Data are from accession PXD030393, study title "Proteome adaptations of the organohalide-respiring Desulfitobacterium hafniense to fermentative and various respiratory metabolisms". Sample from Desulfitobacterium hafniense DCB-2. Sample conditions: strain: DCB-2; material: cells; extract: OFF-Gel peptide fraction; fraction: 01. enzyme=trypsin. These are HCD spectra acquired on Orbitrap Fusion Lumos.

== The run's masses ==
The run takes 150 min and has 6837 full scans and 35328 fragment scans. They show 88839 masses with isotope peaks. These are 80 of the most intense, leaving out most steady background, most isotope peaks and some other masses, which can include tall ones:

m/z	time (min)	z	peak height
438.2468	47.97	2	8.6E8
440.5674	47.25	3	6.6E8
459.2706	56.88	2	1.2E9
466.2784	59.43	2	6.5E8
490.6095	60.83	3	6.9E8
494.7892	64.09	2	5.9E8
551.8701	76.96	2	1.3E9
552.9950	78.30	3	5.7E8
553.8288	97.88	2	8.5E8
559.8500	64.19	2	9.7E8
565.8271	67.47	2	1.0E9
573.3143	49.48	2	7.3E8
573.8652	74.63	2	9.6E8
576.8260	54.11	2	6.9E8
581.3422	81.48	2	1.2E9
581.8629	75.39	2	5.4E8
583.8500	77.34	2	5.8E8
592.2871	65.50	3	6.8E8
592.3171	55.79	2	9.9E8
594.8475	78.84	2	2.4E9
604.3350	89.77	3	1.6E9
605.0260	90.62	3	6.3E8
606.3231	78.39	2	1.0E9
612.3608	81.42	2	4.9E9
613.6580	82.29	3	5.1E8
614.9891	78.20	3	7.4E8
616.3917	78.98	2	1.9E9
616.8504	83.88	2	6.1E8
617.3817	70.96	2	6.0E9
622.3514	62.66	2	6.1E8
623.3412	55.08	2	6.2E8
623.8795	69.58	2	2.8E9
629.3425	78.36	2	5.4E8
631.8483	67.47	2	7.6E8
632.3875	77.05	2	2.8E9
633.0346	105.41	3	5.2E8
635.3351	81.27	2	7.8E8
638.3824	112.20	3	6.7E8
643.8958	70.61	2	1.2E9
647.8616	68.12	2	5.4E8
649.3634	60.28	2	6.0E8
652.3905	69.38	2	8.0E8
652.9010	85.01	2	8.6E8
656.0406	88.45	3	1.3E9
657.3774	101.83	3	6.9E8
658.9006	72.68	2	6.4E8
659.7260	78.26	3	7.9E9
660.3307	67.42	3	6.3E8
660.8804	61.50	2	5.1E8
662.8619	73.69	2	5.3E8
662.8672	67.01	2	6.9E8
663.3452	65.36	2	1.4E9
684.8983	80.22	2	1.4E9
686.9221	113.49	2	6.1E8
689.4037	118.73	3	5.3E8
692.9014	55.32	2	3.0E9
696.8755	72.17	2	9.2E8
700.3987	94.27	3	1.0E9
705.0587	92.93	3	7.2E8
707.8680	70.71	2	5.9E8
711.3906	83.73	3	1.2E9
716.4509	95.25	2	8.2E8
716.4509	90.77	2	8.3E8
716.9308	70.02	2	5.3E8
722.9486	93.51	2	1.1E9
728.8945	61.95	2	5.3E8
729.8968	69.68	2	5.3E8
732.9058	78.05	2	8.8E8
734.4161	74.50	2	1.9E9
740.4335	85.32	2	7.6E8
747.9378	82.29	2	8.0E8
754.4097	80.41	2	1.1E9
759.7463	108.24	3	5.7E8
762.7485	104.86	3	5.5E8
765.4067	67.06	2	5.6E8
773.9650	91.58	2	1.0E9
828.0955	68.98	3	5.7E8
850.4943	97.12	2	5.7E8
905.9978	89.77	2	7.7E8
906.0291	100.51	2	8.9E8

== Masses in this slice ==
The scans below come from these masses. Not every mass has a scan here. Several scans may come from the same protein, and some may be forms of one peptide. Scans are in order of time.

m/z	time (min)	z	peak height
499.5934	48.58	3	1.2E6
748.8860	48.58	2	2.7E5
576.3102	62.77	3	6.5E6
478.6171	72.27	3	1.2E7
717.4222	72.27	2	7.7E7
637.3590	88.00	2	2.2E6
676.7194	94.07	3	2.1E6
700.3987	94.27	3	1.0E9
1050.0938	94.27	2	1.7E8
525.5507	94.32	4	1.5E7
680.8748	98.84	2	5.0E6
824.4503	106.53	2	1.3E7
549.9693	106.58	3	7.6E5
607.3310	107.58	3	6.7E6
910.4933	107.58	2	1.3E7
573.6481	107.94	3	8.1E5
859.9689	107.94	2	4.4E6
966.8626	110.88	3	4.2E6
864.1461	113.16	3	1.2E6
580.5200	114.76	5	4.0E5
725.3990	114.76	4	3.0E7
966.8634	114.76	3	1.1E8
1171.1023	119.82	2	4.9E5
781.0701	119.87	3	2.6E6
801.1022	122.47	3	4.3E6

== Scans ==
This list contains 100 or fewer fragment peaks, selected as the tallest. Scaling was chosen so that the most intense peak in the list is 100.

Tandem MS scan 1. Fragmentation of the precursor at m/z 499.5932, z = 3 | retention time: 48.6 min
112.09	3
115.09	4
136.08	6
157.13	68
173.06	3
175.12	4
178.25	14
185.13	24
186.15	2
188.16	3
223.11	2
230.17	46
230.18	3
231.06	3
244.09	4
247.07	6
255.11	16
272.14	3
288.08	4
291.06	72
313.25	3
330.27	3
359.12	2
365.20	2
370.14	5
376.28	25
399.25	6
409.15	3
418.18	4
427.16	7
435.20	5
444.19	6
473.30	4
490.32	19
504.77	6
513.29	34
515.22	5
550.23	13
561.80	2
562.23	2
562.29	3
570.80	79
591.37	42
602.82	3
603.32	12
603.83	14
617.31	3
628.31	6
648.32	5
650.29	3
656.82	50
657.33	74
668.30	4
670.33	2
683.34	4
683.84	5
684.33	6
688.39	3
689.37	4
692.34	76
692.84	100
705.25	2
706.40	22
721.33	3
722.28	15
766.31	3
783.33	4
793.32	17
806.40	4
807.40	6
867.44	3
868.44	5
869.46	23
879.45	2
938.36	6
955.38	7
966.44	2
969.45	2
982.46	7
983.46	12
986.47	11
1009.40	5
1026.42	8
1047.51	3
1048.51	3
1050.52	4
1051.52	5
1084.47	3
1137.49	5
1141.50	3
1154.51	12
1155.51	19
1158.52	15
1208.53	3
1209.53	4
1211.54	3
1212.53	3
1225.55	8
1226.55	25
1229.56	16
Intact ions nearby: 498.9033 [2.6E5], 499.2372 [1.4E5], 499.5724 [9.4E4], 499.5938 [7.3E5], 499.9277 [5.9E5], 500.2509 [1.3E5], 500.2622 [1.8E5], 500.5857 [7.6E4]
Annotation: 112.09 = imm(R-NH3), 136.08 = imm(Y), 157.13 = a2+, 173.06 = int(GD), 185.13 = b2+, 230.17 = whole tag, 231.06 = int(DD), 244.09 = int(AGD), 272.14 = int(DR), 288.08 = int(GDD), 359.12 = int(AGDD), 376.28 = y1+, 435.20 = int(DRY), 444.19 = int(GDDR), 473.30 = y2-NH3+, 490.32 = y2+, 504.77 = y6-NH3++, 513.29 = y6++, 550.23 = int(DDRY), 561.80 = y7-H2O++, 562.29 = y7-NH3++, 570.80 = y7++, 591.37 = y3+, 628.31 = b6+, 648.32 = y9-NH3++, 656.82 = y9++, 657.33 = y9++ M+1, 683.34 = y10-H2O++, 683.84 = y10-NH3++, 684.33 = y10-NH3++ M+1, 688.39 = y4-H2O+, 689.37 = y4-NH3+, 692.34 = y10++, 692.84 = y10++ M+1, 706.40 = y4+, 869.46 = y5+
Proposed sequence: LAGDDRYDTNK[TMT6plex]
Conf.: near certain, 99%
Competing matches: nothing close
From: Putative cell wall binding repeat 2-containing protein (Dhaf_4483, B8FWI6)

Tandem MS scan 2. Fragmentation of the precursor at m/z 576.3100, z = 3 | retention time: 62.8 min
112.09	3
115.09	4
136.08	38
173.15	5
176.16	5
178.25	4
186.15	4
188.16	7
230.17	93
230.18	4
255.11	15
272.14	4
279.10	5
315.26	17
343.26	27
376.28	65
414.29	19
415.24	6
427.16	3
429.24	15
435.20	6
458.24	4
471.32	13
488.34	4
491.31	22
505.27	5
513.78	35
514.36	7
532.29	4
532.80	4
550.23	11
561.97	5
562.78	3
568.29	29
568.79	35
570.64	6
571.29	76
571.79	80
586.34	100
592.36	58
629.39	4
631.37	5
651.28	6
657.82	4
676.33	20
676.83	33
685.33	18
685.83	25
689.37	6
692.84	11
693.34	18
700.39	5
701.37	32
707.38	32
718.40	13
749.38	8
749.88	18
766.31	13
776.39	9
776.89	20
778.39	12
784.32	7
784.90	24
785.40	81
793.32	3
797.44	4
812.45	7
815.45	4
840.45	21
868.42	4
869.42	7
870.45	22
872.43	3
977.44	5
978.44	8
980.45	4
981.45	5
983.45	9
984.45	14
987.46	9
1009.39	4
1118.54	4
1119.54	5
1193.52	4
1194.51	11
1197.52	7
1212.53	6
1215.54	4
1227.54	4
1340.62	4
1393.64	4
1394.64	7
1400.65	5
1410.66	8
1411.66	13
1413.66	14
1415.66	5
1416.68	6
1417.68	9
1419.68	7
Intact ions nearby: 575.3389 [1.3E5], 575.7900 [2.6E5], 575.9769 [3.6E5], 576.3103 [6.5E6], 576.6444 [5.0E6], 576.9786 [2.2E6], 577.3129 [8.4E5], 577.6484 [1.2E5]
Annotation: 112.09 = imm(R-NH3), 136.08 = imm(Y), 230.17 = whole tag, 272.14 = int(DR), 279.10 = int(YD), 315.26 = a1+, 343.26 = b1+, 376.28 = y1+, 414.29 = b2+, 429.24 = b6++, 435.20 = int(DRY), 471.32 = b3+, 491.31 = y2+, 505.27 = y6-NH3++, 513.78 = y6++, 550.23 = int(DDRY), 562.78 = y7-NH3++, 568.29 = b8++, 568.79 = b8++ M+1, 571.29 = y7++, 571.79 = y7++ M+1, 586.34 = b4+, 592.36 = y3+, 676.33 = b10++, 676.83 = b10++ M+1, 689.37 = y4-H2O+, 692.84 = y10++, 693.34 = y10++ M+1, 701.37 = b5+, 707.38 = y4+, 840.45 = b6-NH3+, 870.45 = y5+, 1118.54 = b8-NH3+, 1119.54 = b8-NH3+ M+1
Proposed sequence: [TMT6plex]-LAGDDRYDTN[Deamidated]K[TMT6plex]
Conf.: near certain, 99%
Competing matches: nothing close
From: Putative cell wall binding repeat 2-containing protein (Dhaf_4483, B8FWI6)

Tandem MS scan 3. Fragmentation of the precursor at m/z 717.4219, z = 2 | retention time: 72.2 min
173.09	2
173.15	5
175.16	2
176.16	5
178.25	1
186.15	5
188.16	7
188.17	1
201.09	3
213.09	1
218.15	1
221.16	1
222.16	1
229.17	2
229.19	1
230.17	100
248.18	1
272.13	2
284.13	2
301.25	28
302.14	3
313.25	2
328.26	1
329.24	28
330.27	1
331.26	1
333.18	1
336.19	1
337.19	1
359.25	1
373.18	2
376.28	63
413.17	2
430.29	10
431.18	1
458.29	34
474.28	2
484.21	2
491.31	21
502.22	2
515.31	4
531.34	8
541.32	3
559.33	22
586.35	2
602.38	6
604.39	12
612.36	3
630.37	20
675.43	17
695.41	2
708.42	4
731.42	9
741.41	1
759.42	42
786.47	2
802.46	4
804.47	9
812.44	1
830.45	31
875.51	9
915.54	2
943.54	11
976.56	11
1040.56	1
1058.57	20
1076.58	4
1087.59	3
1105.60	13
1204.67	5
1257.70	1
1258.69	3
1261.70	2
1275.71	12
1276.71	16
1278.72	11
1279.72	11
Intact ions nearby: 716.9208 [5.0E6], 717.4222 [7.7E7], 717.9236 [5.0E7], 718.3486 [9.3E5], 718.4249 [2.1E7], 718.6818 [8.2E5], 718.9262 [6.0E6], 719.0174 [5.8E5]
Annotation: 173.09 = int(TA), 201.09 = int(AE), 230.17 = whole tag, 272.13 = int(AEA), 284.13 = int(ETA-H2O), 301.25 = a1+, 302.14 = int(ETA), 329.24 = b1+, 359.25 = y1-NH3+, 373.18 = int(TAEA), 376.28 = y1+, 430.29 = a2+, 431.18 = int(ETAE), 458.29 = b2+, 474.28 = y2-NH3+, 491.31 = y2+, 531.34 = a3+, 541.32 = b3-H2O+, 559.33 = b3+, 602.38 = a4+, 604.39 = y3+, 612.36 = b4-H2O+, 630.37 = b4+, 675.43 = y4+, 708.42 = precursor-H2O++, 731.42 = a5+, 741.41 = b5-H2O+, 759.42 = b5+, 786.47 = y5-H2O+, 802.46 = a6+, 804.47 = y5+, 812.44 = b6-H2O+, 830.45 = b6+, 875.51 = y6+, 915.54 = a7+, 943.54 = b7+, 976.56 = y7+, 1040.56 = b8-H2O+, 1058.57 = b8+, 1087.59 = y8-H2O+, 1105.60 = y8+
Proposed sequence: [TMT6plex]-VETAEAIN[Deamidated]K[TMT6plex]
Conf.: near certain, 99%
Competing matches: nothing close
From: Putative cell wall binding repeat 2-containing protein (Dhaf_4483, B8FWI6)

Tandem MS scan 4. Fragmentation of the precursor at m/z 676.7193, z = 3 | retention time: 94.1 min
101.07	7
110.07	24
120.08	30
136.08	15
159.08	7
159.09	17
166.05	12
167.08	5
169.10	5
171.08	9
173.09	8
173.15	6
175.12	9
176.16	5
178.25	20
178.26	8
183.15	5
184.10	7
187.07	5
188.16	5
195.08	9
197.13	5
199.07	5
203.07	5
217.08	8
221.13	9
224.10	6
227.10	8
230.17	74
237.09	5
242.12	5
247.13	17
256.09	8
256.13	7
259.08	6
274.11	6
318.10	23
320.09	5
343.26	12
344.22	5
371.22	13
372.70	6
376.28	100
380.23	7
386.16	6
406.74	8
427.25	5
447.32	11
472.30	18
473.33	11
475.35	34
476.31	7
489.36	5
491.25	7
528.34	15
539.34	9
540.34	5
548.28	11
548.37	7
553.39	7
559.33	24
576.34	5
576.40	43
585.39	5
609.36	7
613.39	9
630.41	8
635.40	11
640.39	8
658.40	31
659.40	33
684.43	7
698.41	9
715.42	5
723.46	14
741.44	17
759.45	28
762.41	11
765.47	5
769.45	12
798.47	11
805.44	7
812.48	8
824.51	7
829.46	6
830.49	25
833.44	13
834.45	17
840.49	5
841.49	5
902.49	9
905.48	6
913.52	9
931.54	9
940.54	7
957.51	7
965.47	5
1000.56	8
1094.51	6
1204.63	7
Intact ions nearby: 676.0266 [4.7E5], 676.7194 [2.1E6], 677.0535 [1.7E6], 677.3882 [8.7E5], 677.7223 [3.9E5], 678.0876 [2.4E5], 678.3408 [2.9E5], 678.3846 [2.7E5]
Annotation: 120.08 = imm(F), 230.17 = whole tag, 256.09 = int(SAD-H2O), 274.11 = int(SAD), 343.26 = b1+, 376.28 = y1+, 472.30 = b2+, 475.35 = y2+, 559.33 = b3+, 576.40 = y3+, 630.41 = a4+, 640.39 = b4-H2O+, 658.40 = b4+, 723.46 = y4+, 741.44 = b5-H2O+, 759.45 = b5+, 812.48 = b6-H2O+, 824.51 = y5+, 830.49 = b6+, 834.45 = y14-H2O++, 913.52 = b7-H2O+, 931.54 = b7+, 1000.56 = b8-H2O+, 1204.63 = b10+
Proposed sequence: [TMT6plex]-LESVTATSADTFTVK[TMT6plex]
Conf.: near certain, 99%
Competing matches: nothing close
From: Putative cell wall binding repeat 2-containing protein (Dhaf_4483, B8FWI6)

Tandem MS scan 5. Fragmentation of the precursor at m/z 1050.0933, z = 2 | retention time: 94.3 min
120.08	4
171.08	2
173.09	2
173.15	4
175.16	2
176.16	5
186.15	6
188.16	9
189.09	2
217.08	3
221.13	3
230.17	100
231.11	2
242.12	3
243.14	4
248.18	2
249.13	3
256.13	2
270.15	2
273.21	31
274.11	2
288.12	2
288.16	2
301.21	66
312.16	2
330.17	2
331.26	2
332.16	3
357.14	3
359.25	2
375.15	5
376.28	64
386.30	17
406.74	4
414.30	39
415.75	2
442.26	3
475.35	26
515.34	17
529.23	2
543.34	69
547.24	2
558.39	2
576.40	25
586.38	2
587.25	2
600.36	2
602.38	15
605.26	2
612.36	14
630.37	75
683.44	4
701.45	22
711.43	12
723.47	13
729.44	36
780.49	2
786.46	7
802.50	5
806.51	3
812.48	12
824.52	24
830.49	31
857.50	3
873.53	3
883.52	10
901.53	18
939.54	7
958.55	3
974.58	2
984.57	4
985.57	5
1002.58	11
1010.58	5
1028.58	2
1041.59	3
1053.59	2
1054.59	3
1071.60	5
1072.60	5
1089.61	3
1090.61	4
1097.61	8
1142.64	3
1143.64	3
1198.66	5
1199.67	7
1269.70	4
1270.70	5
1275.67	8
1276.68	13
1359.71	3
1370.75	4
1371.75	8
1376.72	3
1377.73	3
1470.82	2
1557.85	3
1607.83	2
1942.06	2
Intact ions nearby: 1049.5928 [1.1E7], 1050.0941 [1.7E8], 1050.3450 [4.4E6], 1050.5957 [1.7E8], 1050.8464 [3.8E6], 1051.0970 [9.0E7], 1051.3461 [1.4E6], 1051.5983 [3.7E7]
Relative to scan 4, the neutral mass is about 71.04 Da heavier. The peaks in common include that scan's y1+, y2+, y3+, y4+ and y5+. Moved by the same mass: scan 4's b1+ to 414.30 (b2+ here), b2+ to 543.34 (b3+ here), b3+ to 630.37 (b4+ here), b4+ to 729.44 (b5+ here), b5+ to 830.49 (b6+ here).
Annotation: 120.08 = imm(F), 171.08 = int(TS-H2O), 173.09 = int(TA), 189.09 = int(TS), 217.08 = int(ES), 221.13 = int(TF-CO), 230.17 = whole tag, 231.11 = int(TF-H2O), 243.14 = int(LE), 249.13 = int(TF), 270.15 = int(SVT-H2O), 273.21 = a1+, 274.11 = int(SAD), 288.12 = int(ADT), 288.16 = int(SVT), 301.21 = b1+, 312.16 = int(LES-H2O), 330.17 = int(LES), 359.25 = y1-NH3+, 375.15 = int(TSAD), 376.28 = y1+, 386.30 = a2+, 414.30 = b2+, 475.35 = y2+, 515.34 = a3+, 543.34 = b3+, 558.39 = y3-H2O+, 576.40 = y3+, 602.38 = a4+, 612.36 = b4-H2O+, 630.37 = b4+, 701.45 = a5+, 711.43 = b5-H2O+, 723.47 = y4+, 729.44 = b5+, 802.50 = a6+, 806.51 = y5-H2O+, 812.48 = b6-H2O+, 824.52 = y5+, 830.49 = b6+, 873.53 = a7+, 883.52 = b7-H2O+, 901.53 = b7+, 939.54 = y6+, 974.58 = a8+, 984.57 = b8-H2O+, 985.57 = b8-H2O+ M+1, 1002.58 = b8+, 1010.58 = y7+, 1041.59 = precursor-NH3++, 1071.60 = b9-H2O+, 1072.60 = b9-H2O+ M+1, 1089.61 = b9+, 1097.61 = y8+, 1142.64 = b10-H2O+, 1143.64 = b10-H2O+ M+1, 1198.66 = y9+, 1199.67 = y9+ M+1, 1269.70 = y10+, 1270.70 = y10+ M+1, 1275.67 = b11+, 1276.68 = b11+ M+1, 1370.75 = y11+, 1376.72 = b12+, 1377.73 = b12+ M+1
Proposed sequence: [TMT6plex]-ALESVTATSADTFTVK[TMT6plex]
Conf.: near certain, 99%
Competing matches: nothing close
From: Putative cell wall binding repeat 2-containing protein (Dhaf_4483, B8FWI6)

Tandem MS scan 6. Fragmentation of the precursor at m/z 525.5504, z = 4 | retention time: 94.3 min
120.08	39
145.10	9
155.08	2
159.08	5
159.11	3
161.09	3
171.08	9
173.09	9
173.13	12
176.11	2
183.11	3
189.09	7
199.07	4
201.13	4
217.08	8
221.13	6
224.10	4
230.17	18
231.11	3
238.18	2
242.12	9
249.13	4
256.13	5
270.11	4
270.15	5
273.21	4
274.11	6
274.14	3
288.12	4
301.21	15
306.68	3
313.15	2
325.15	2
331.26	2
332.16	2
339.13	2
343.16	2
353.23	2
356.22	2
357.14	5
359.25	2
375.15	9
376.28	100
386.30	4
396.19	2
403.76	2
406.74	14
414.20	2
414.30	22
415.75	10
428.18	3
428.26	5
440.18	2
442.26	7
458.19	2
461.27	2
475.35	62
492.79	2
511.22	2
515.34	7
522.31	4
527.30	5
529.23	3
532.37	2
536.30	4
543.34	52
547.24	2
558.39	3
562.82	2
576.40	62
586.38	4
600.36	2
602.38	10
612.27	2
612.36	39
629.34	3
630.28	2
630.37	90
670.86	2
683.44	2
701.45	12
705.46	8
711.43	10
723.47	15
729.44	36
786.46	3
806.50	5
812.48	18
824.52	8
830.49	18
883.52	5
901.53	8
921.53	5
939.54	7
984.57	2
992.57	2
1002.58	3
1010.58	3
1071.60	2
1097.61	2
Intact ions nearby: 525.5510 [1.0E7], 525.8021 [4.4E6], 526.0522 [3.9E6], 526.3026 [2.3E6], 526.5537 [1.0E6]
The same neutral mass as scan 5, at another charge and at about the same time. Shared peaks include that scan's y1+, y2+, y3+, y4+, y5+, y6+, y7+ and y8+.
Annotation: 120.08 = imm(F), 145.10 = int(TA-CO), 155.08 = int(TA-H2O), 159.08 = int(SA), 161.09 = int(TS-CO), 171.08 = int(TS-H2O), 173.09 = int(TA), 173.13 = int(VT-CO), 183.11 = int(VT-H2O), 189.09 = int(TS), 199.07 = int(ES-H2O), 201.13 = int(VT), 217.08 = int(ES), 221.13 = int(TF-CO), 230.17 = whole tag, 231.11 = int(TF-H2O), 238.18 = y2++, 249.13 = int(TF), 256.13 = int(TAT-H2O), 270.11 = int(ADT-H2O), 273.21 = a1+, 274.11 = int(SAD), 274.14 = int(TAT), 288.12 = int(ADT), 301.21 = b1+, 353.23 = y4-H2O++, 359.25 = y1-NH3+, 375.15 = int(TSAD), 376.28 = y1+, 386.30 = a2+, 403.76 = y5-H2O++, 414.30 = b2+, 461.27 = y6-H2O++, 475.35 = y2+, 515.34 = a3+, 543.34 = b3+, 558.39 = y3-H2O+, 576.40 = y3+, 602.38 = a4+, 612.36 = b4-H2O+, 630.37 = b4+, 701.45 = a5+, 705.46 = y4-H2O+, 711.43 = b5-H2O+, 723.47 = y4+, 729.44 = b5+, 806.50 = y5-H2O+, 812.48 = b6-H2O+, 824.52 = y5+, 830.49 = b6+, 883.52 = b7-H2O+, 901.53 = b7+, 921.53 = y6-H2O+, 939.54 = y6+, 984.57 = b8-H2O+, 992.57 = y7-H2O+, 1002.58 = b8+, 1010.58 = y7+, 1071.60 = b9-H2O+, 1097.61 = y8+
Proposed sequence: [TMT6plex]-ALESVTATSADTFTVK[TMT6plex]
Conf.: near certain, 99%
Competing matches: nothing close
From: Putative cell wall binding repeat 2-containing protein (Dhaf_4483, B8FWI6)

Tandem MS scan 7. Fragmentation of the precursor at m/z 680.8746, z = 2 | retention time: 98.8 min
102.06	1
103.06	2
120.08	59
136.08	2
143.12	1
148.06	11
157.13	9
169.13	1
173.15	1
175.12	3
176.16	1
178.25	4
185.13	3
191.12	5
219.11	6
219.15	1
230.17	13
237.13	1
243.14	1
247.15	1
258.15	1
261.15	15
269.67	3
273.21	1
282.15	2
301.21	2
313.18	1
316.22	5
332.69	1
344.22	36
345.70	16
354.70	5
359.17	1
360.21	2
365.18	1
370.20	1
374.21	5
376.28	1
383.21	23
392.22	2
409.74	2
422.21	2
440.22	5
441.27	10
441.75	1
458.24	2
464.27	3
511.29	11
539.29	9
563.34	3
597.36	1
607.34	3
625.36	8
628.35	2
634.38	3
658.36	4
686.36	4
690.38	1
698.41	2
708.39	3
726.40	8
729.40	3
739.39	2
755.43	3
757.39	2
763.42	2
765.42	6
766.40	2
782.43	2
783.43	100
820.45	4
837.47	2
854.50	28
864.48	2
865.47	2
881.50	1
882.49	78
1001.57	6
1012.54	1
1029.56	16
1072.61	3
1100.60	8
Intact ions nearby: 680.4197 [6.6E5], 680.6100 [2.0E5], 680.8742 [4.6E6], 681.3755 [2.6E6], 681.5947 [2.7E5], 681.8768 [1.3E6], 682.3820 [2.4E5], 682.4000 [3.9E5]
Annotation: 102.06 = imm(E), 120.08 = imm(F), 148.06 = y1+, 157.13 = int(AL-CO), 185.13 = int(AL), 191.12 = int(FA-CO), 219.11 = int(FA), 219.15 = int(VF-CO), 230.17 = whole tag, 243.14 = y2-H2O+, 247.15 = int(VF), 258.15 = int(TGV), 261.15 = y2+, 282.15 = int(PPS), 316.22 = a1+, 344.22 = b1+, 440.22 = int(PPSTG), 441.27 = b2+, 539.29 = int(PPSTGV), 597.36 = a4+, 607.34 = b4-H2O+, 625.36 = b4+, 698.41 = a5+, 708.39 = b5-H2O+, 726.40 = b5+, 755.43 = a6+, 765.42 = b6-H2O+, 766.40 = b6-NH3+, 783.43 = b6+, 854.50 = a7+, 864.48 = b7-H2O+, 865.47 = b7-NH3+, 882.49 = b7+, 1001.57 = a8+, 1012.54 = b8-NH3+, 1029.56 = b8+, 1072.61 = a9+, 1100.60 = b9+
Proposed sequence: [TMT6plex]-NPPSTGVFALE
Conf.: near certain, 99%
Competing matches: nothing close
From: Putative cell wall binding repeat 2-containing protein (Dhaf_4483, B8FWI6)

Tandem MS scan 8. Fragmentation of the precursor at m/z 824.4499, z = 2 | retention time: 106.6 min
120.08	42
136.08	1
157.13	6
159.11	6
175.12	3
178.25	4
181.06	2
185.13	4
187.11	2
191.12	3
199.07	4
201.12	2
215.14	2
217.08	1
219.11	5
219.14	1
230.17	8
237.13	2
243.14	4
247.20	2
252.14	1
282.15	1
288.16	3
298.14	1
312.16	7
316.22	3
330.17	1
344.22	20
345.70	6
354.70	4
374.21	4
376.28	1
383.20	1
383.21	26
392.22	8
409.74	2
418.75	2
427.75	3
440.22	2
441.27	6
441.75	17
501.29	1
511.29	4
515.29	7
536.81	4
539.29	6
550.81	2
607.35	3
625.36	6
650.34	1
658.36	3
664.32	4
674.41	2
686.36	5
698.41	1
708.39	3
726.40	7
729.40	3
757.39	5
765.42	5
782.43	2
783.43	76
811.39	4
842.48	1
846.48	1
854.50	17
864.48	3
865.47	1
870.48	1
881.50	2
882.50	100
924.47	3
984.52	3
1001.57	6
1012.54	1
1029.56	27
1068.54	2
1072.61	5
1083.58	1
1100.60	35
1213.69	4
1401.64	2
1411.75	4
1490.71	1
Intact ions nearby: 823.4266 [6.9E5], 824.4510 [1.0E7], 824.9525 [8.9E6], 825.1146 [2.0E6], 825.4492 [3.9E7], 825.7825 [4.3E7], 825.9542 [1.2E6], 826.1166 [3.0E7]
Against scan 7, the neutral mass is about 287.15 Da heavier. Recurring here: scan 7's b1+, b2+, b4+, b5+, b6+, b7+, b8+ and b9+.
Annotation: 120.08 = imm(F), 157.13 = int(AL-CO), 159.11 = int(SV-CO), 185.13 = int(AL), 187.11 = int(SV), 191.12 = int(FA-CO), 199.07 = int(ES-H2O), 201.12 = y2-H2O+, 215.14 = int(LE-CO), 217.08 = int(ES), 219.11 = int(FA), 219.14 = y2+, 230.17 = whole tag, 243.14 = int(LE), 282.15 = int(PPS), 288.16 = y3-H2O+, 312.16 = int(LES-H2O), 316.22 = a1+, 330.17 = int(LES), 344.22 = b1+, 383.20 = int(PPST), 440.22 = int(PPSTG), 441.27 = b2+, 539.29 = int(PPSTGV), 607.35 = b4-H2O+, 625.36 = b4+, 698.41 = a5+, 708.39 = b5-H2O+, 726.40 = b5+, 765.42 = b6-H2O+, 783.43 = b6+, 854.50 = a7+, 864.48 = b7-H2O+, 865.47 = y8+, 882.50 = b7+, 1001.57 = a8+, 1012.54 = b8-NH3+, 1029.56 = b8+, 1072.61 = a9+, 1083.58 = b9-NH3+, 1100.60 = b9+, 1213.69 = b10+, 1411.75 = b12-H2O+
Proposed sequence: [TMT6plex]-NPPSTGVFALESVT
Conf.: near certain, 99%
Competing matches: nothing close
From: Putative cell wall binding repeat 2-containing protein (Dhaf_4483, B8FWI6)

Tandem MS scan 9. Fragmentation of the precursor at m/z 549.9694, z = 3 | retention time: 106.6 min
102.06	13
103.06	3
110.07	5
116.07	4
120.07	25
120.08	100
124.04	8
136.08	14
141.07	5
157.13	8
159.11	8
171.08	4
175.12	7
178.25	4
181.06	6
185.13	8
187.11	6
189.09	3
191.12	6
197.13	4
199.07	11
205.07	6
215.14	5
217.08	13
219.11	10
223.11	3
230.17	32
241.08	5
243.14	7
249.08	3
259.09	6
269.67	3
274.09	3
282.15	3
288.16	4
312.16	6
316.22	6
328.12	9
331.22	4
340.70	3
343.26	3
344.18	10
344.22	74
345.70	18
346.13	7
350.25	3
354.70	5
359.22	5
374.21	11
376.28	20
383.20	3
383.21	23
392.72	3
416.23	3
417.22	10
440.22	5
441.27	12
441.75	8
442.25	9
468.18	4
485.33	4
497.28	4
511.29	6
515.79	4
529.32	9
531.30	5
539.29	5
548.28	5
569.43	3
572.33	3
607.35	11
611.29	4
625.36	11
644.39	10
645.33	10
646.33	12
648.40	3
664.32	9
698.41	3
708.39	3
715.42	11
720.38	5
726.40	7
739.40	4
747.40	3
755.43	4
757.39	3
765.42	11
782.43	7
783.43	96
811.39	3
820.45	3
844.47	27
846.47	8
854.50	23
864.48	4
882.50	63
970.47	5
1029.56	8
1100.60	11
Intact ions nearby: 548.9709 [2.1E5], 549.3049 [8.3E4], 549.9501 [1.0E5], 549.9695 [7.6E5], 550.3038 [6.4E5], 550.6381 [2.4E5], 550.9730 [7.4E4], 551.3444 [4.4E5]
The same neutral mass as scan 8, at another charge and at about the same time. The peaks in common include scan 8's b1+, b2+, b4+, b5+, b6+, b7+, b8+ and b9+.
Annotation: 102.06 = y1-H2O+, 120.07 = y1+, 120.08 = imm(F), 157.13 = int(AL-CO), 159.11 = int(SV-CO), 171.08 = int(ST-H2O), 185.13 = int(AL), 187.11 = int(SV), 189.09 = int(ST), 191.12 = int(FA-CO), 199.07 = int(ES-H2O), 215.14 = int(LE-CO), 217.08 = int(ES), 219.11 = int(FA), 230.17 = whole tag, 243.14 = int(LE), 282.15 = int(PPS), 288.16 = y3-H2O+, 316.22 = a1+, 344.22 = b1+, 383.20 = int(PPST), 440.22 = int(PPSTG), 441.27 = b2+, 539.29 = int(PPSTGV), 607.35 = b4-H2O+, 625.36 = b4+, 698.41 = a5+, 708.39 = b5-H2O+, 726.40 = b5+, 755.43 = a6+, 765.42 = b6-H2O+, 783.43 = b6+, 854.50 = a7+, 864.48 = b7-H2O+, 882.50 = b7+, 1029.56 = b8+, 1100.60 = b9+
Proposed sequence: [TMT6plex]-NPPSTGVFALESVT
Conf.: near certain, 99%
Competing matches: nothing close
From: Putative cell wall binding repeat 2-containing protein (Dhaf_4483, B8FWI6)

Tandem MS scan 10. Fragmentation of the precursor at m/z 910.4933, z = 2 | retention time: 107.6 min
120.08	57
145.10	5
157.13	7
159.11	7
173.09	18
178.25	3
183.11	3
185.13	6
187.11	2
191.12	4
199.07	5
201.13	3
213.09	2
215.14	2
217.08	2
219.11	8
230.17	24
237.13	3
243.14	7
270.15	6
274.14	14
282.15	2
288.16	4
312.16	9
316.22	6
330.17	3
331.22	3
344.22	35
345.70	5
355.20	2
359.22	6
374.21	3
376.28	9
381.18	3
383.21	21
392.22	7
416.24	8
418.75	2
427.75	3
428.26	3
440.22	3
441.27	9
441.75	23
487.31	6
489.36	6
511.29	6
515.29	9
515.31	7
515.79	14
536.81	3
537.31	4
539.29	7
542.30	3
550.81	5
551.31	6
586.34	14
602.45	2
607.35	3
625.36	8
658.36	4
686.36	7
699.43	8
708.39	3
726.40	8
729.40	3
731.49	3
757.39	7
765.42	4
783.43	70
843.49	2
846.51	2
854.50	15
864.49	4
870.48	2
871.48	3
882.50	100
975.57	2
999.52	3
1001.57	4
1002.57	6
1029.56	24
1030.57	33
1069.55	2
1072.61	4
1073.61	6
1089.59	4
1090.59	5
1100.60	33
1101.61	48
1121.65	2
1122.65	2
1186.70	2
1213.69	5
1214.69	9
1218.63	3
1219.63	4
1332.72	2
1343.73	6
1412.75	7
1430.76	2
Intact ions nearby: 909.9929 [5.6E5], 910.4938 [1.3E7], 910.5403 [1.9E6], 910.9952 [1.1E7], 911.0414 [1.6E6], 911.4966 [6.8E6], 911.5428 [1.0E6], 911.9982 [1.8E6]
Compared with scan 9, this peptide measures about 172.09 Da heavier. Shared peaks include that scan's b1+, b2+, b4+, b5+, b6+, b7+, b8+ and b9+.
Annotation: 120.08 = imm(F), 157.13 = int(AL-CO), 159.11 = int(SV-CO), 173.09 = y2-H2O+, 183.11 = int(VT-H2O), 185.13 = int(AL), 187.11 = int(SV), 191.12 = int(FA-CO), 199.07 = int(ES-H2O), 201.13 = int(VT), 215.14 = int(LE-CO), 217.08 = int(ES), 219.11 = int(FA), 230.17 = whole tag, 243.14 = int(LE), 270.15 = int(SVT-H2O), 274.14 = y3-H2O+, 282.15 = int(PPS), 288.16 = int(SVT), 312.16 = int(LES-H2O), 316.22 = a1+, 330.17 = int(LES), 344.22 = b1+, 440.22 = int(PPSTG), 441.27 = b2+, 539.29 = int(PPSTGV), 607.35 = b4-H2O+, 625.36 = b4+, 708.39 = b5-H2O+, 726.40 = b5+, 765.42 = b6-H2O+, 783.43 = b6+, 854.50 = a7+, 864.49 = b7-H2O+, 882.50 = b7+, 1001.57 = a8+, 1029.56 = b8+, 1072.61 = a9+, 1100.60 = b9+, 1213.69 = b10+
Proposed sequence: [TMT6plex]-NPPSTGVFALESVTAT
Conf.: near certain, 99%
Competing matches: nothing close
From: Putative cell wall binding repeat 2-containing protein (Dhaf_4483, B8FWI6)

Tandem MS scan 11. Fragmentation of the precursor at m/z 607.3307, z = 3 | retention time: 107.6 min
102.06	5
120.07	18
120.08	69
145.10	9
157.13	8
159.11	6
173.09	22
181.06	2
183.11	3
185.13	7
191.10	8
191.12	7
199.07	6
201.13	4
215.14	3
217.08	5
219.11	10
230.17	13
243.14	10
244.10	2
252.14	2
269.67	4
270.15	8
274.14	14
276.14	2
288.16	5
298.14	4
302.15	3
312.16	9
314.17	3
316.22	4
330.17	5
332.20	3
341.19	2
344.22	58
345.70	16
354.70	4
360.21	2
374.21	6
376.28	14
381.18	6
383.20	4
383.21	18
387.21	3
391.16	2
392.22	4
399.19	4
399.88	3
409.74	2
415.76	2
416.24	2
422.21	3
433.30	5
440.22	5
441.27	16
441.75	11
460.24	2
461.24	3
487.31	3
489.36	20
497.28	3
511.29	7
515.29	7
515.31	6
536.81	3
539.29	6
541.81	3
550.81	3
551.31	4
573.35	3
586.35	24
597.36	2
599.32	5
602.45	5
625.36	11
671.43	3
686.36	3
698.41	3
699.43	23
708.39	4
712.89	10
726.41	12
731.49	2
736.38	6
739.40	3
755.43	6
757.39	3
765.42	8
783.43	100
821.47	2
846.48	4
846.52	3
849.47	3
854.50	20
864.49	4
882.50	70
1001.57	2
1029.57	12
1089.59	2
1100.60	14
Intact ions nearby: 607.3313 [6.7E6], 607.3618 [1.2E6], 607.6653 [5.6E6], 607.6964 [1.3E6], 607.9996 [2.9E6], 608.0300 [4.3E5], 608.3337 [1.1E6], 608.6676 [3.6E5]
The same neutral mass as scan 10, in a different charge state and at about the same time. The peaks in common include scan 10's b1+, b2+, b4+, b5+, b6+, b7+, b8+ and b9+.
Annotation: 102.06 = y1-H2O+, 120.07 = y1+, 120.08 = imm(F), 157.13 = int(AL-CO), 173.09 = y2-H2O+, 183.11 = int(VT-H2O), 185.13 = int(AL), 191.10 = y2+, 191.12 = int(FA-CO), 199.07 = int(ES-H2O), 201.13 = int(VT), 215.14 = int(LE-CO), 217.08 = int(ES), 219.11 = int(FA), 230.17 = whole tag, 243.14 = int(LE), 270.15 = int(SVT-H2O), 274.14 = y3-H2O+, 288.16 = int(SVT), 312.16 = int(LES-H2O), 314.17 = int(ALE), 316.22 = a1+, 330.17 = int(LES), 332.20 = int(FAL), 344.22 = b1+, 383.20 = int(PPST), 440.22 = int(PPSTG), 441.27 = b2+, 460.24 = y5-H2O+, 461.24 = int(FALE), 539.29 = int(PPSTGV), 597.36 = a4+, 625.36 = b4+, 698.41 = a5+, 708.39 = b5-H2O+, 726.41 = b5+, 755.43 = a6+, 765.42 = b6-H2O+, 783.43 = b6+, 854.50 = a7+, 864.49 = b7-H2O+, 882.50 = b7+, 1001.57 = a8+, 1029.57 = b8+, 1100.60 = b9+
Proposed sequence: [TMT6plex]-NPPSTGVFALESVTAT
Conf.: near certain, 99%
Competing matches: nothing close
From: Putative cell wall binding repeat 2-containing protein (Dhaf_4483, B8FWI6)

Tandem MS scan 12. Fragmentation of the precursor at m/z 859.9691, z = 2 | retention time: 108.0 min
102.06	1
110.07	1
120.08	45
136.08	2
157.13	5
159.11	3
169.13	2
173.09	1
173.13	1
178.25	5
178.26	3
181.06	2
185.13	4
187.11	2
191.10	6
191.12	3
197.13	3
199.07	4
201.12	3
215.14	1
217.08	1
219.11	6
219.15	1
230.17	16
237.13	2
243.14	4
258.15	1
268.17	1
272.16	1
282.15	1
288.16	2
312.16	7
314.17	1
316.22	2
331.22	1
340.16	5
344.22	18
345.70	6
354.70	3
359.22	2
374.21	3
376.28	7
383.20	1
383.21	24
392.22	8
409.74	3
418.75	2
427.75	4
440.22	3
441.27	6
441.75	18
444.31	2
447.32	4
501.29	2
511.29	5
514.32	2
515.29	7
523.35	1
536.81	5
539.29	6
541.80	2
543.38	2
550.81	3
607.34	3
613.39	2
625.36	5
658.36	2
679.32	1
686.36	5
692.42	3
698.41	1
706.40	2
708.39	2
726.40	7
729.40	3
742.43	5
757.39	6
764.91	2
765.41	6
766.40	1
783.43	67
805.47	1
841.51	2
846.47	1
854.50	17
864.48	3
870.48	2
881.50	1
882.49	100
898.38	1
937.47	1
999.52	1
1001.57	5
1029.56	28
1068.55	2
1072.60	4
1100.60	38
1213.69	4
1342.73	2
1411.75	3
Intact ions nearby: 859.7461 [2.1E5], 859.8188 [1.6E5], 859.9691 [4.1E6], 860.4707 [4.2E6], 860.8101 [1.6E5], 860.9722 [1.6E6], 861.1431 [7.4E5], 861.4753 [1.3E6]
Against scan 9, this peptide measures about 71.04 Da heavier. The peaks in common include scan 9's b1+, b2+, b4+, b5+, b6+, b7+, b8+ and b9+. Moved by the same mass: scan 9's y1+ to 191.10 (y2+ here).
Annotation: 102.06 = imm(E), 120.08 = imm(F), 157.13 = int(AL-CO), 159.11 = int(SV-CO), 173.09 = y2-H2O+, 173.13 = int(VT-CO), 185.13 = int(AL), 187.11 = int(SV), 191.10 = y2+, 191.12 = int(FA-CO), 199.07 = int(ES-H2O), 201.12 = int(VT), 215.14 = int(LE-CO), 217.08 = int(ES), 219.11 = int(FA), 230.17 = whole tag, 243.14 = int(LE), 258.15 = int(TGV), 272.16 = y3-H2O+, 282.15 = int(PPS), 288.16 = int(SVT), 314.17 = int(ALE), 316.22 = a1+, 344.22 = b1+, 383.20 = int(PPST), 440.22 = int(PPSTG), 441.27 = b2+, 539.29 = int(PPSTGV), 607.34 = b4-H2O+, 625.36 = b4+, 698.41 = a5+, 708.39 = b5-H2O+, 726.40 = b5+, 765.41 = b6-H2O+, 766.40 = b6-NH3+, 783.43 = b6+, 854.50 = a7+, 864.48 = b7-H2O+, 882.49 = b7+, 1001.57 = a8+, 1029.56 = b8+, 1072.60 = a9+, 1100.60 = b9+, 1213.69 = b10+, 1342.73 = b11+, 1411.75 = b12-H2O+
Proposed sequence: [TMT6plex]-NPPSTGVFALESVTA
Conf.: near certain, 99%
Competing matches: nothing close
From: Putative cell wall binding repeat 2-containing protein (Dhaf_4483, B8FWI6)

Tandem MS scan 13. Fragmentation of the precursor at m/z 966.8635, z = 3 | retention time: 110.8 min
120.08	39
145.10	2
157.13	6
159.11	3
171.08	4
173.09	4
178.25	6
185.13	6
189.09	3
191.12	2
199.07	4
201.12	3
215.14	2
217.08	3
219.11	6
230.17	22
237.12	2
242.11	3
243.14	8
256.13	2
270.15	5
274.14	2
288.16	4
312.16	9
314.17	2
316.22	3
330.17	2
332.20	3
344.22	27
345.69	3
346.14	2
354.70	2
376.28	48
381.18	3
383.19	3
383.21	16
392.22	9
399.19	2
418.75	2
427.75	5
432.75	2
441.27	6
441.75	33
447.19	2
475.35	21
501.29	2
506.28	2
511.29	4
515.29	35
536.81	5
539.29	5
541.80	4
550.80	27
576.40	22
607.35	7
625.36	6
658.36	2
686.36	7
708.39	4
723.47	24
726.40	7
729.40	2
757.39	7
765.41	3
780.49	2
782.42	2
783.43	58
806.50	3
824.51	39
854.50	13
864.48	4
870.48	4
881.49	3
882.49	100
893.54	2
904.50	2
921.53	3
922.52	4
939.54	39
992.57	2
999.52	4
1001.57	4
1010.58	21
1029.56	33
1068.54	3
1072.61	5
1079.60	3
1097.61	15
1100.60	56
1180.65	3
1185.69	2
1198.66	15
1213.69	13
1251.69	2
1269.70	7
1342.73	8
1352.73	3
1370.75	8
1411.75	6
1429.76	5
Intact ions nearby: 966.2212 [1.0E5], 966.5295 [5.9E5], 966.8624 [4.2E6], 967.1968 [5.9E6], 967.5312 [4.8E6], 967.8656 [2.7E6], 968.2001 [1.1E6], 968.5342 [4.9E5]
Compared with scan 6, the neutral mass is about 799.40 Da heavier. Shared peaks include that scan's y1+, y2+, y3+, y4+, y5+, y6+, y7+ and y8+. Shifted by that mass: scan 6's b1+ to 1100.60 (b9+ here), b2+ to 1213.69 (b10+ here), b3+ to 1342.73 (b11+ here), b4+ to 1429.76 (b12+ here).
Annotation: 120.08 = imm(F), 145.10 = int(TA-CO), 157.13 = int(AL-CO), 171.08 = int(ST-H2O), 173.09 = int(TA), 185.13 = int(AL), 189.09 = int(ST), 191.12 = int(FA-CO), 199.07 = int(ES-H2O), 201.12 = int(VT), 215.14 = int(LE-CO), 217.08 = int(ES), 219.11 = int(FA), 230.17 = whole tag, 243.14 = int(LE), 256.13 = int(TAT-H2O), 270.15 = int(SVT-H2O), 274.14 = int(TAT), 288.16 = int(SVT), 312.16 = int(LES-H2O), 314.17 = int(ALE), 316.22 = a1+, 330.17 = int(LES), 332.20 = int(FAL), 344.22 = b1+, 376.28 = y1+, 383.19 = int(PPST), 441.27 = b2+, 475.35 = y2+, 539.29 = int(PPSTGV), 576.40 = y3+, 607.35 = b4-H2O+, 625.36 = b4+, 708.39 = b5-H2O+, 723.47 = y4+, 726.40 = b5+, 765.41 = b6-H2O+, 783.43 = b6+, 806.50 = y5-H2O+, 824.51 = y5+, 854.50 = a7+, 864.48 = b7-H2O+, 882.49 = b7+, 921.53 = y6-H2O+, 922.52 = y6-NH3+, 939.54 = y6+, 992.57 = y7-H2O+, 1001.57 = a8+, 1010.58 = y7+, 1029.56 = b8+, 1072.61 = a9+, 1079.60 = y8-H2O+, 1097.61 = y8+, 1100.60 = b9+, 1180.65 = y9-H2O+, 1185.69 = a10+, 1198.66 = y9+, 1213.69 = b10+, 1251.69 = y10-H2O+, 1269.70 = y10+, 1342.73 = b11+, 1352.73 = y11-H2O+, 1370.75 = y11+, 1411.75 = b12-H2O+, 1429.76 = b12+
Proposed sequence: [TMT6plex]-NPPSTGVFALESVTATSADTFTVK[TMT6plex]
Conf.: near certain, 99%
Competing matches: nothing close
From: Putative cell wall binding repeat 2-containing protein (Dhaf_4483, B8FWI6)

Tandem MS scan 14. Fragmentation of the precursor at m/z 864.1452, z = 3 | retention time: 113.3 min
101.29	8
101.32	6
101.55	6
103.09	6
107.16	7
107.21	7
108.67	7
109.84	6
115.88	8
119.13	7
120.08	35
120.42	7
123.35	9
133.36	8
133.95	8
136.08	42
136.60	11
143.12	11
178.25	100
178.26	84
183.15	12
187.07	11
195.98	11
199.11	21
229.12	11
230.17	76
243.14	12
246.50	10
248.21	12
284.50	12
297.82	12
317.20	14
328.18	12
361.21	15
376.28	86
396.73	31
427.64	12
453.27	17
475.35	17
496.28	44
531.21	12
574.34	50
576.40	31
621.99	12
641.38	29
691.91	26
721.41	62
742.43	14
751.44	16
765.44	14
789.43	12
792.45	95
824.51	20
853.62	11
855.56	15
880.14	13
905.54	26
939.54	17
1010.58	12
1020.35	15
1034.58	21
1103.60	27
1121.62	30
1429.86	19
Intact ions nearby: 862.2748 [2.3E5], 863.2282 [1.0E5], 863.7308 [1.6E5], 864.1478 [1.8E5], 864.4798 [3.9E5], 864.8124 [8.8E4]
Relative to scan 13, the neutral mass is about 308.15 Da lighter. The peaks in common include scan 13's y1+, y2+, y3+, y5+, y6+ and y7+. Moved by the same mass: scan 13's b4+ to 317.20 (b1+ here), b7+ to 574.34 (b4+ here), b8+ to 721.41 (b5+ here), b9+ to 792.45 (b6+ here), b10+ to 905.54 (b7+ here).
Annotation: 120.08 = imm(F), 230.17 = whole tag, 317.20 = b1+, 376.28 = y1+, 475.35 = y2+, 574.34 = b4+, 576.40 = y3+, 721.41 = b5+, 792.45 = b6+, 824.51 = y5+, 905.54 = b7+, 939.54 = y6+, 1010.58 = y7+, 1034.58 = b8+, 1103.60 = b9-H2O+, 1121.62 = b9+
Proposed sequence: [TMT6plex]-STGVFALESVTATSADTFTVK[TMT6plex]
Conf.: near certain, 99%
Competing matches: nothing close
From: Putative cell wall binding repeat 2-containing protein (Dhaf_4483, B8FWI6)

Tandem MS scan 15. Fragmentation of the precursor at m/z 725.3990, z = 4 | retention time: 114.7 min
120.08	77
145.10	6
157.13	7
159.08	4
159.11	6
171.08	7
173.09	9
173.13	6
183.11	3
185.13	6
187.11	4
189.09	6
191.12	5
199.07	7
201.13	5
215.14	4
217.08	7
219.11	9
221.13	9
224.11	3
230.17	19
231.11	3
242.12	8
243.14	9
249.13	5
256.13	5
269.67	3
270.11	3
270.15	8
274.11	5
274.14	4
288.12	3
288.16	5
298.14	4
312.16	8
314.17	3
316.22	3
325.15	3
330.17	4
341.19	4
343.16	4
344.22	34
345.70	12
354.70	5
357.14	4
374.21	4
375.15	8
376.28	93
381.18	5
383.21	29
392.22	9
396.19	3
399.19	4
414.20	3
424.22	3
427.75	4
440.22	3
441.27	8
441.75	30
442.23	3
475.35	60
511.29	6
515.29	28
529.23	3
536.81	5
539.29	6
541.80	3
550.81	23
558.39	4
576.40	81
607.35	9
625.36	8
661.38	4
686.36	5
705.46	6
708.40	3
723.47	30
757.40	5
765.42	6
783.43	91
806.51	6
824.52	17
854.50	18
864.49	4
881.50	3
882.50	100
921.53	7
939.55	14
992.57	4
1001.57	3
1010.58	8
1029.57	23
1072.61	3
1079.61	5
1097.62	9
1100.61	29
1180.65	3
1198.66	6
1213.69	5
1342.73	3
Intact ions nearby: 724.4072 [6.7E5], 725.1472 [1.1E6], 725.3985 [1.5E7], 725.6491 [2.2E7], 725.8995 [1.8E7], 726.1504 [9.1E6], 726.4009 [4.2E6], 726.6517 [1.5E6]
The same neutral mass as scan 13, in a different charge state, but 4 min later. Shared peaks include that scan's y2+, y3+, y4+, y5+, y6+, y7+, y8+ and y9+.
Annotation: 120.08 = imm(F), 145.10 = int(TA-CO), 157.13 = int(AL-CO), 159.08 = int(TG), 159.11 = int(SV-CO), 171.08 = int(ST-H2O), 173.09 = int(TA), 173.13 = int(VT-CO), 183.11 = int(VT-H2O), 185.13 = int(AL), 187.11 = int(SV), 189.09 = int(ST), 191.12 = int(FA-CO), 199.07 = int(ES-H2O), 201.13 = int(VT), 215.14 = int(LE-CO), 217.08 = int(ES), 219.11 = int(FA), 221.13 = int(TF-CO), 230.17 = whole tag, 231.11 = int(TF-H2O), 243.14 = int(LE), 249.13 = int(TF), 256.13 = int(TAT-H2O), 270.11 = int(ADT-H2O), 270.15 = int(SVT-H2O), 274.11 = int(SAD), 274.14 = int(TAT), 288.12 = int(ADT), 288.16 = int(SVT), 312.16 = int(LES-H2O), 314.17 = int(ALE), 316.22 = a1+, 330.17 = int(LES), 343.16 = int(PSTG), 344.22 = b1+, 375.15 = int(TSAD), 376.28 = y1+, 440.22 = int(PPSTG), 441.27 = b2+, 442.23 = int(PSTGV), 475.35 = y2+, 539.29 = int(PPSTGV), 558.39 = y3-H2O+, 576.40 = y3+, 607.35 = b4-H2O+, 625.36 = b4+, 705.46 = y4-H2O+, 708.40 = b5-H2O+, 723.47 = y4+, 765.42 = b6-H2O+, 783.43 = b6+, 806.51 = y5-H2O+, 824.52 = y5+, 854.50 = a7+, 864.49 = b7-H2O+, 882.50 = b7+, 921.53 = y6-H2O+, 939.55 = y6+, 992.57 = y7-H2O+, 1001.57 = a8+, 1010.58 = y7+, 1029.57 = b8+, 1072.61 = a9+, 1079.61 = y8-H2O+, 1097.62 = y8+, 1100.61 = b9+, 1180.65 = y9-H2O+, 1198.66 = y9+, 1213.69 = b10+, 1342.73 = b11+
Proposed sequence: [TMT6plex]-NPPSTGVFALESVTATSADTFTVK[TMT6plex]
Conf.: near certain, 99%
Competing matches: nothing close
From: Putative cell wall binding repeat 2-containing protein (Dhaf_4483, B8FWI6)

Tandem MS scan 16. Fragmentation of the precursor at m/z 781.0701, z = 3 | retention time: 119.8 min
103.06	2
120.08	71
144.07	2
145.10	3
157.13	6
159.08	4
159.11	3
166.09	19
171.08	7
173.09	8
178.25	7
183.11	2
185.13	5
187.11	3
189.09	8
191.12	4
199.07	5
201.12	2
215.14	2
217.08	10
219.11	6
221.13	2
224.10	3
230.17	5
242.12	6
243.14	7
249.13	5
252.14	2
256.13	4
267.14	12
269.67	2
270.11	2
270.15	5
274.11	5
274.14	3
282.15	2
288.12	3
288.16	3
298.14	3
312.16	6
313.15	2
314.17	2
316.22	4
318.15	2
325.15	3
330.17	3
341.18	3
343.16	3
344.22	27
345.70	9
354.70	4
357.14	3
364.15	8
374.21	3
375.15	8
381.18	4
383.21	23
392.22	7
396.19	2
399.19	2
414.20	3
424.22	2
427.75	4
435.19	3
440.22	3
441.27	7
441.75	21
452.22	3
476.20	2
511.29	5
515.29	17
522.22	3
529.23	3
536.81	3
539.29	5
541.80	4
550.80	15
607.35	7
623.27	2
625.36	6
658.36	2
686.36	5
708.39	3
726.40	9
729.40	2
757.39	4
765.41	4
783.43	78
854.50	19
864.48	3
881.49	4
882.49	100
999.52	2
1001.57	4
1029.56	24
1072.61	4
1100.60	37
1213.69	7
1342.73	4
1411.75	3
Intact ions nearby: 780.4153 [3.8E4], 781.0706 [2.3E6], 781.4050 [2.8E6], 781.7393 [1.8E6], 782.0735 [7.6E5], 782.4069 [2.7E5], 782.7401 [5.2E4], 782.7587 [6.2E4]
Against scan 10, this peptide measures about 521.22 Da heavier. Recurring here: that scan's b2+, b4+, b5+, b6+, b7+, b8+, b9+ and b10+.
Annotation: 120.08 = imm(F), 145.10 = int(TA-CO), 157.13 = int(AL-CO), 159.08 = int(TG), 159.11 = int(SV-CO), 166.09 = y1+, 171.08 = int(ST-H2O), 173.09 = int(TA), 183.11 = int(VT-H2O), 185.13 = int(AL), 187.11 = int(SV), 189.09 = int(ST), 191.12 = int(FA-CO), 199.07 = int(ES-H2O), 201.12 = int(VT), 215.14 = int(LE-CO), 217.08 = int(ES), 219.11 = int(FA), 230.17 = whole tag, 243.14 = int(LE), 249.13 = y2-H2O+, 256.13 = int(TAT-H2O), 267.14 = y2+, 270.11 = int(ADT-H2O), 270.15 = int(SVT-H2O), 274.11 = int(SAD), 274.14 = int(TAT), 282.15 = int(PPS), 288.12 = int(ADT), 288.16 = int(SVT), 312.16 = int(LES-H2O), 314.17 = int(ALE), 316.22 = a1+, 330.17 = int(LES), 343.16 = int(PSTG), 344.22 = b1+, 364.15 = y3-H2O+, 375.15 = int(TSAD), 435.19 = y4-H2O+, 440.22 = int(PPSTG), 441.27 = b2+, 522.22 = y5-H2O+, 539.29 = int(PPSTGV), 607.35 = b4-H2O+, 623.27 = y6-H2O+, 625.36 = b4+, 708.39 = b5-H2O+, 726.40 = b5+, 765.41 = b6-H2O+, 783.43 = b6+, 854.50 = a7+, 864.48 = b7-H2O+, 882.49 = b7+, 1001.57 = a8+, 1029.56 = b8+, 1072.61 = a9+, 1100.60 = b9+, 1213.69 = b10+, 1342.73 = b11+, 1411.75 = b12-H2O+
Proposed sequence: [TMT6plex]-NPPSTGVFALESVTATSADTF
Conf.: near certain, 99%
Competing matches: nothing close
From: Putative cell wall binding repeat 2-containing protein (Dhaf_4483, B8FWI6)

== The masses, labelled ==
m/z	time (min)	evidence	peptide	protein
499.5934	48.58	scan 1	LAGDDRYDTNK[TMT6plex]	Putative cell wall binding repeat 2-containing protein (B8FWI6)
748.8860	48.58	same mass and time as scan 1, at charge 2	LAGDDRYDTNK[TMT6plex]	Putative cell wall binding repeat 2-containing protein (B8FWI6)
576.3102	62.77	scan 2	[TMT6plex]-LAGDDRYDTN[Deamidated]K[TMT6plex]	Putative cell wall binding repeat 2-containing protein (B8FWI6)
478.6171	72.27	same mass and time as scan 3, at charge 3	[TMT6plex]-VETAEAIN[Deamidated]K[TMT6plex]	Putative cell wall binding repeat 2-containing protein (B8FWI6)
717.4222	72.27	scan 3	[TMT6plex]-VETAEAIN[Deamidated]K[TMT6plex]	Putative cell wall binding repeat 2-containing protein (B8FWI6)
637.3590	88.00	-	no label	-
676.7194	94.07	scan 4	[TMT6plex]-LESVTATSADTFTVK[TMT6plex]	Putative cell wall binding repeat 2-containing protein (B8FWI6)
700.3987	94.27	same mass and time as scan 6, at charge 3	[TMT6plex]-ALESVTATSADTFTVK[TMT6plex]	Putative cell wall binding repeat 2-containing protein (B8FWI6)
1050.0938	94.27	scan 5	[TMT6plex]-ALESVTATSADTFTVK[TMT6plex]	Putative cell wall binding repeat 2-containing protein (B8FWI6)
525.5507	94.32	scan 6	[TMT6plex]-ALESVTATSADTFTVK[TMT6plex]	Putative cell wall binding repeat 2-containing protein (B8FWI6)
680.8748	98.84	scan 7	[TMT6plex]-NPPSTGVFALE	Putative cell wall binding repeat 2-containing protein (B8FWI6)
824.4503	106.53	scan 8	[TMT6plex]-NPPSTGVFALESVT	Putative cell wall binding repeat 2-containing protein (B8FWI6)
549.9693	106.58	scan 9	[TMT6plex]-NPPSTGVFALESVT	Putative cell wall binding repeat 2-containing protein (B8FWI6)
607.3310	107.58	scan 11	[TMT6plex]-NPPSTGVFALESVTAT	Putative cell wall binding repeat 2-containing protein (B8FWI6)
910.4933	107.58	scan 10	[TMT6plex]-NPPSTGVFALESVTAT	Putative cell wall binding repeat 2-containing protein (B8FWI6)
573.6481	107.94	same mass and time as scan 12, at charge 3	[TMT6plex]-NPPSTGVFALESVTA	Putative cell wall binding repeat 2-containing protein (B8FWI6)
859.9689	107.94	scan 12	[TMT6plex]-NPPSTGVFALESVTA	Putative cell wall binding repeat 2-containing protein (B8FWI6)
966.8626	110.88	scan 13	[TMT6plex]-NPPSTGVFALESVTATSADTFTVK[TMT6plex]	Putative cell wall binding repeat 2-containing protein (B8FWI6)
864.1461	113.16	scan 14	[TMT6plex]-STGVFALESVTATSADTFTVK[TMT6plex]	Putative cell wall binding repeat 2-containing protein (B8FWI6)
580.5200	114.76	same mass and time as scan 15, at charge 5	[TMT6plex]-NPPSTGVFALESVTATSADTFTVK[TMT6plex]	Putative cell wall binding repeat 2-containing protein (B8FWI6)
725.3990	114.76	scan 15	[TMT6plex]-NPPSTGVFALESVTATSADTFTVK[TMT6plex]	Putative cell wall binding repeat 2-containing protein (B8FWI6)
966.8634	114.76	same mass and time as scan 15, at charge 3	[TMT6plex]-NPPSTGVFALESVTATSADTFTVK[TMT6plex]	Putative cell wall binding repeat 2-containing protein (B8FWI6)
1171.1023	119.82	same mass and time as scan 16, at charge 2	[TMT6plex]-NPPSTGVFALESVTATSADTF	Putative cell wall binding repeat 2-containing protein (B8FWI6)
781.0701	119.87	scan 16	[TMT6plex]-NPPSTGVFALESVTATSADTF	Putative cell wall binding repeat 2-containing protein (B8FWI6)
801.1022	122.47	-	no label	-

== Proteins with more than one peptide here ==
- Scans 1, 2, 3, 4, 5, 6, 7, 8, 9, 10, 11, 12, 13, 14, 15 and 16: 11 peptides of Putative cell wall binding repeat 2-containing protein (Dhaf_4483, B8FWI6). These scans cover residues 139-147, 214-224 and 303-326 of its 1135 residues.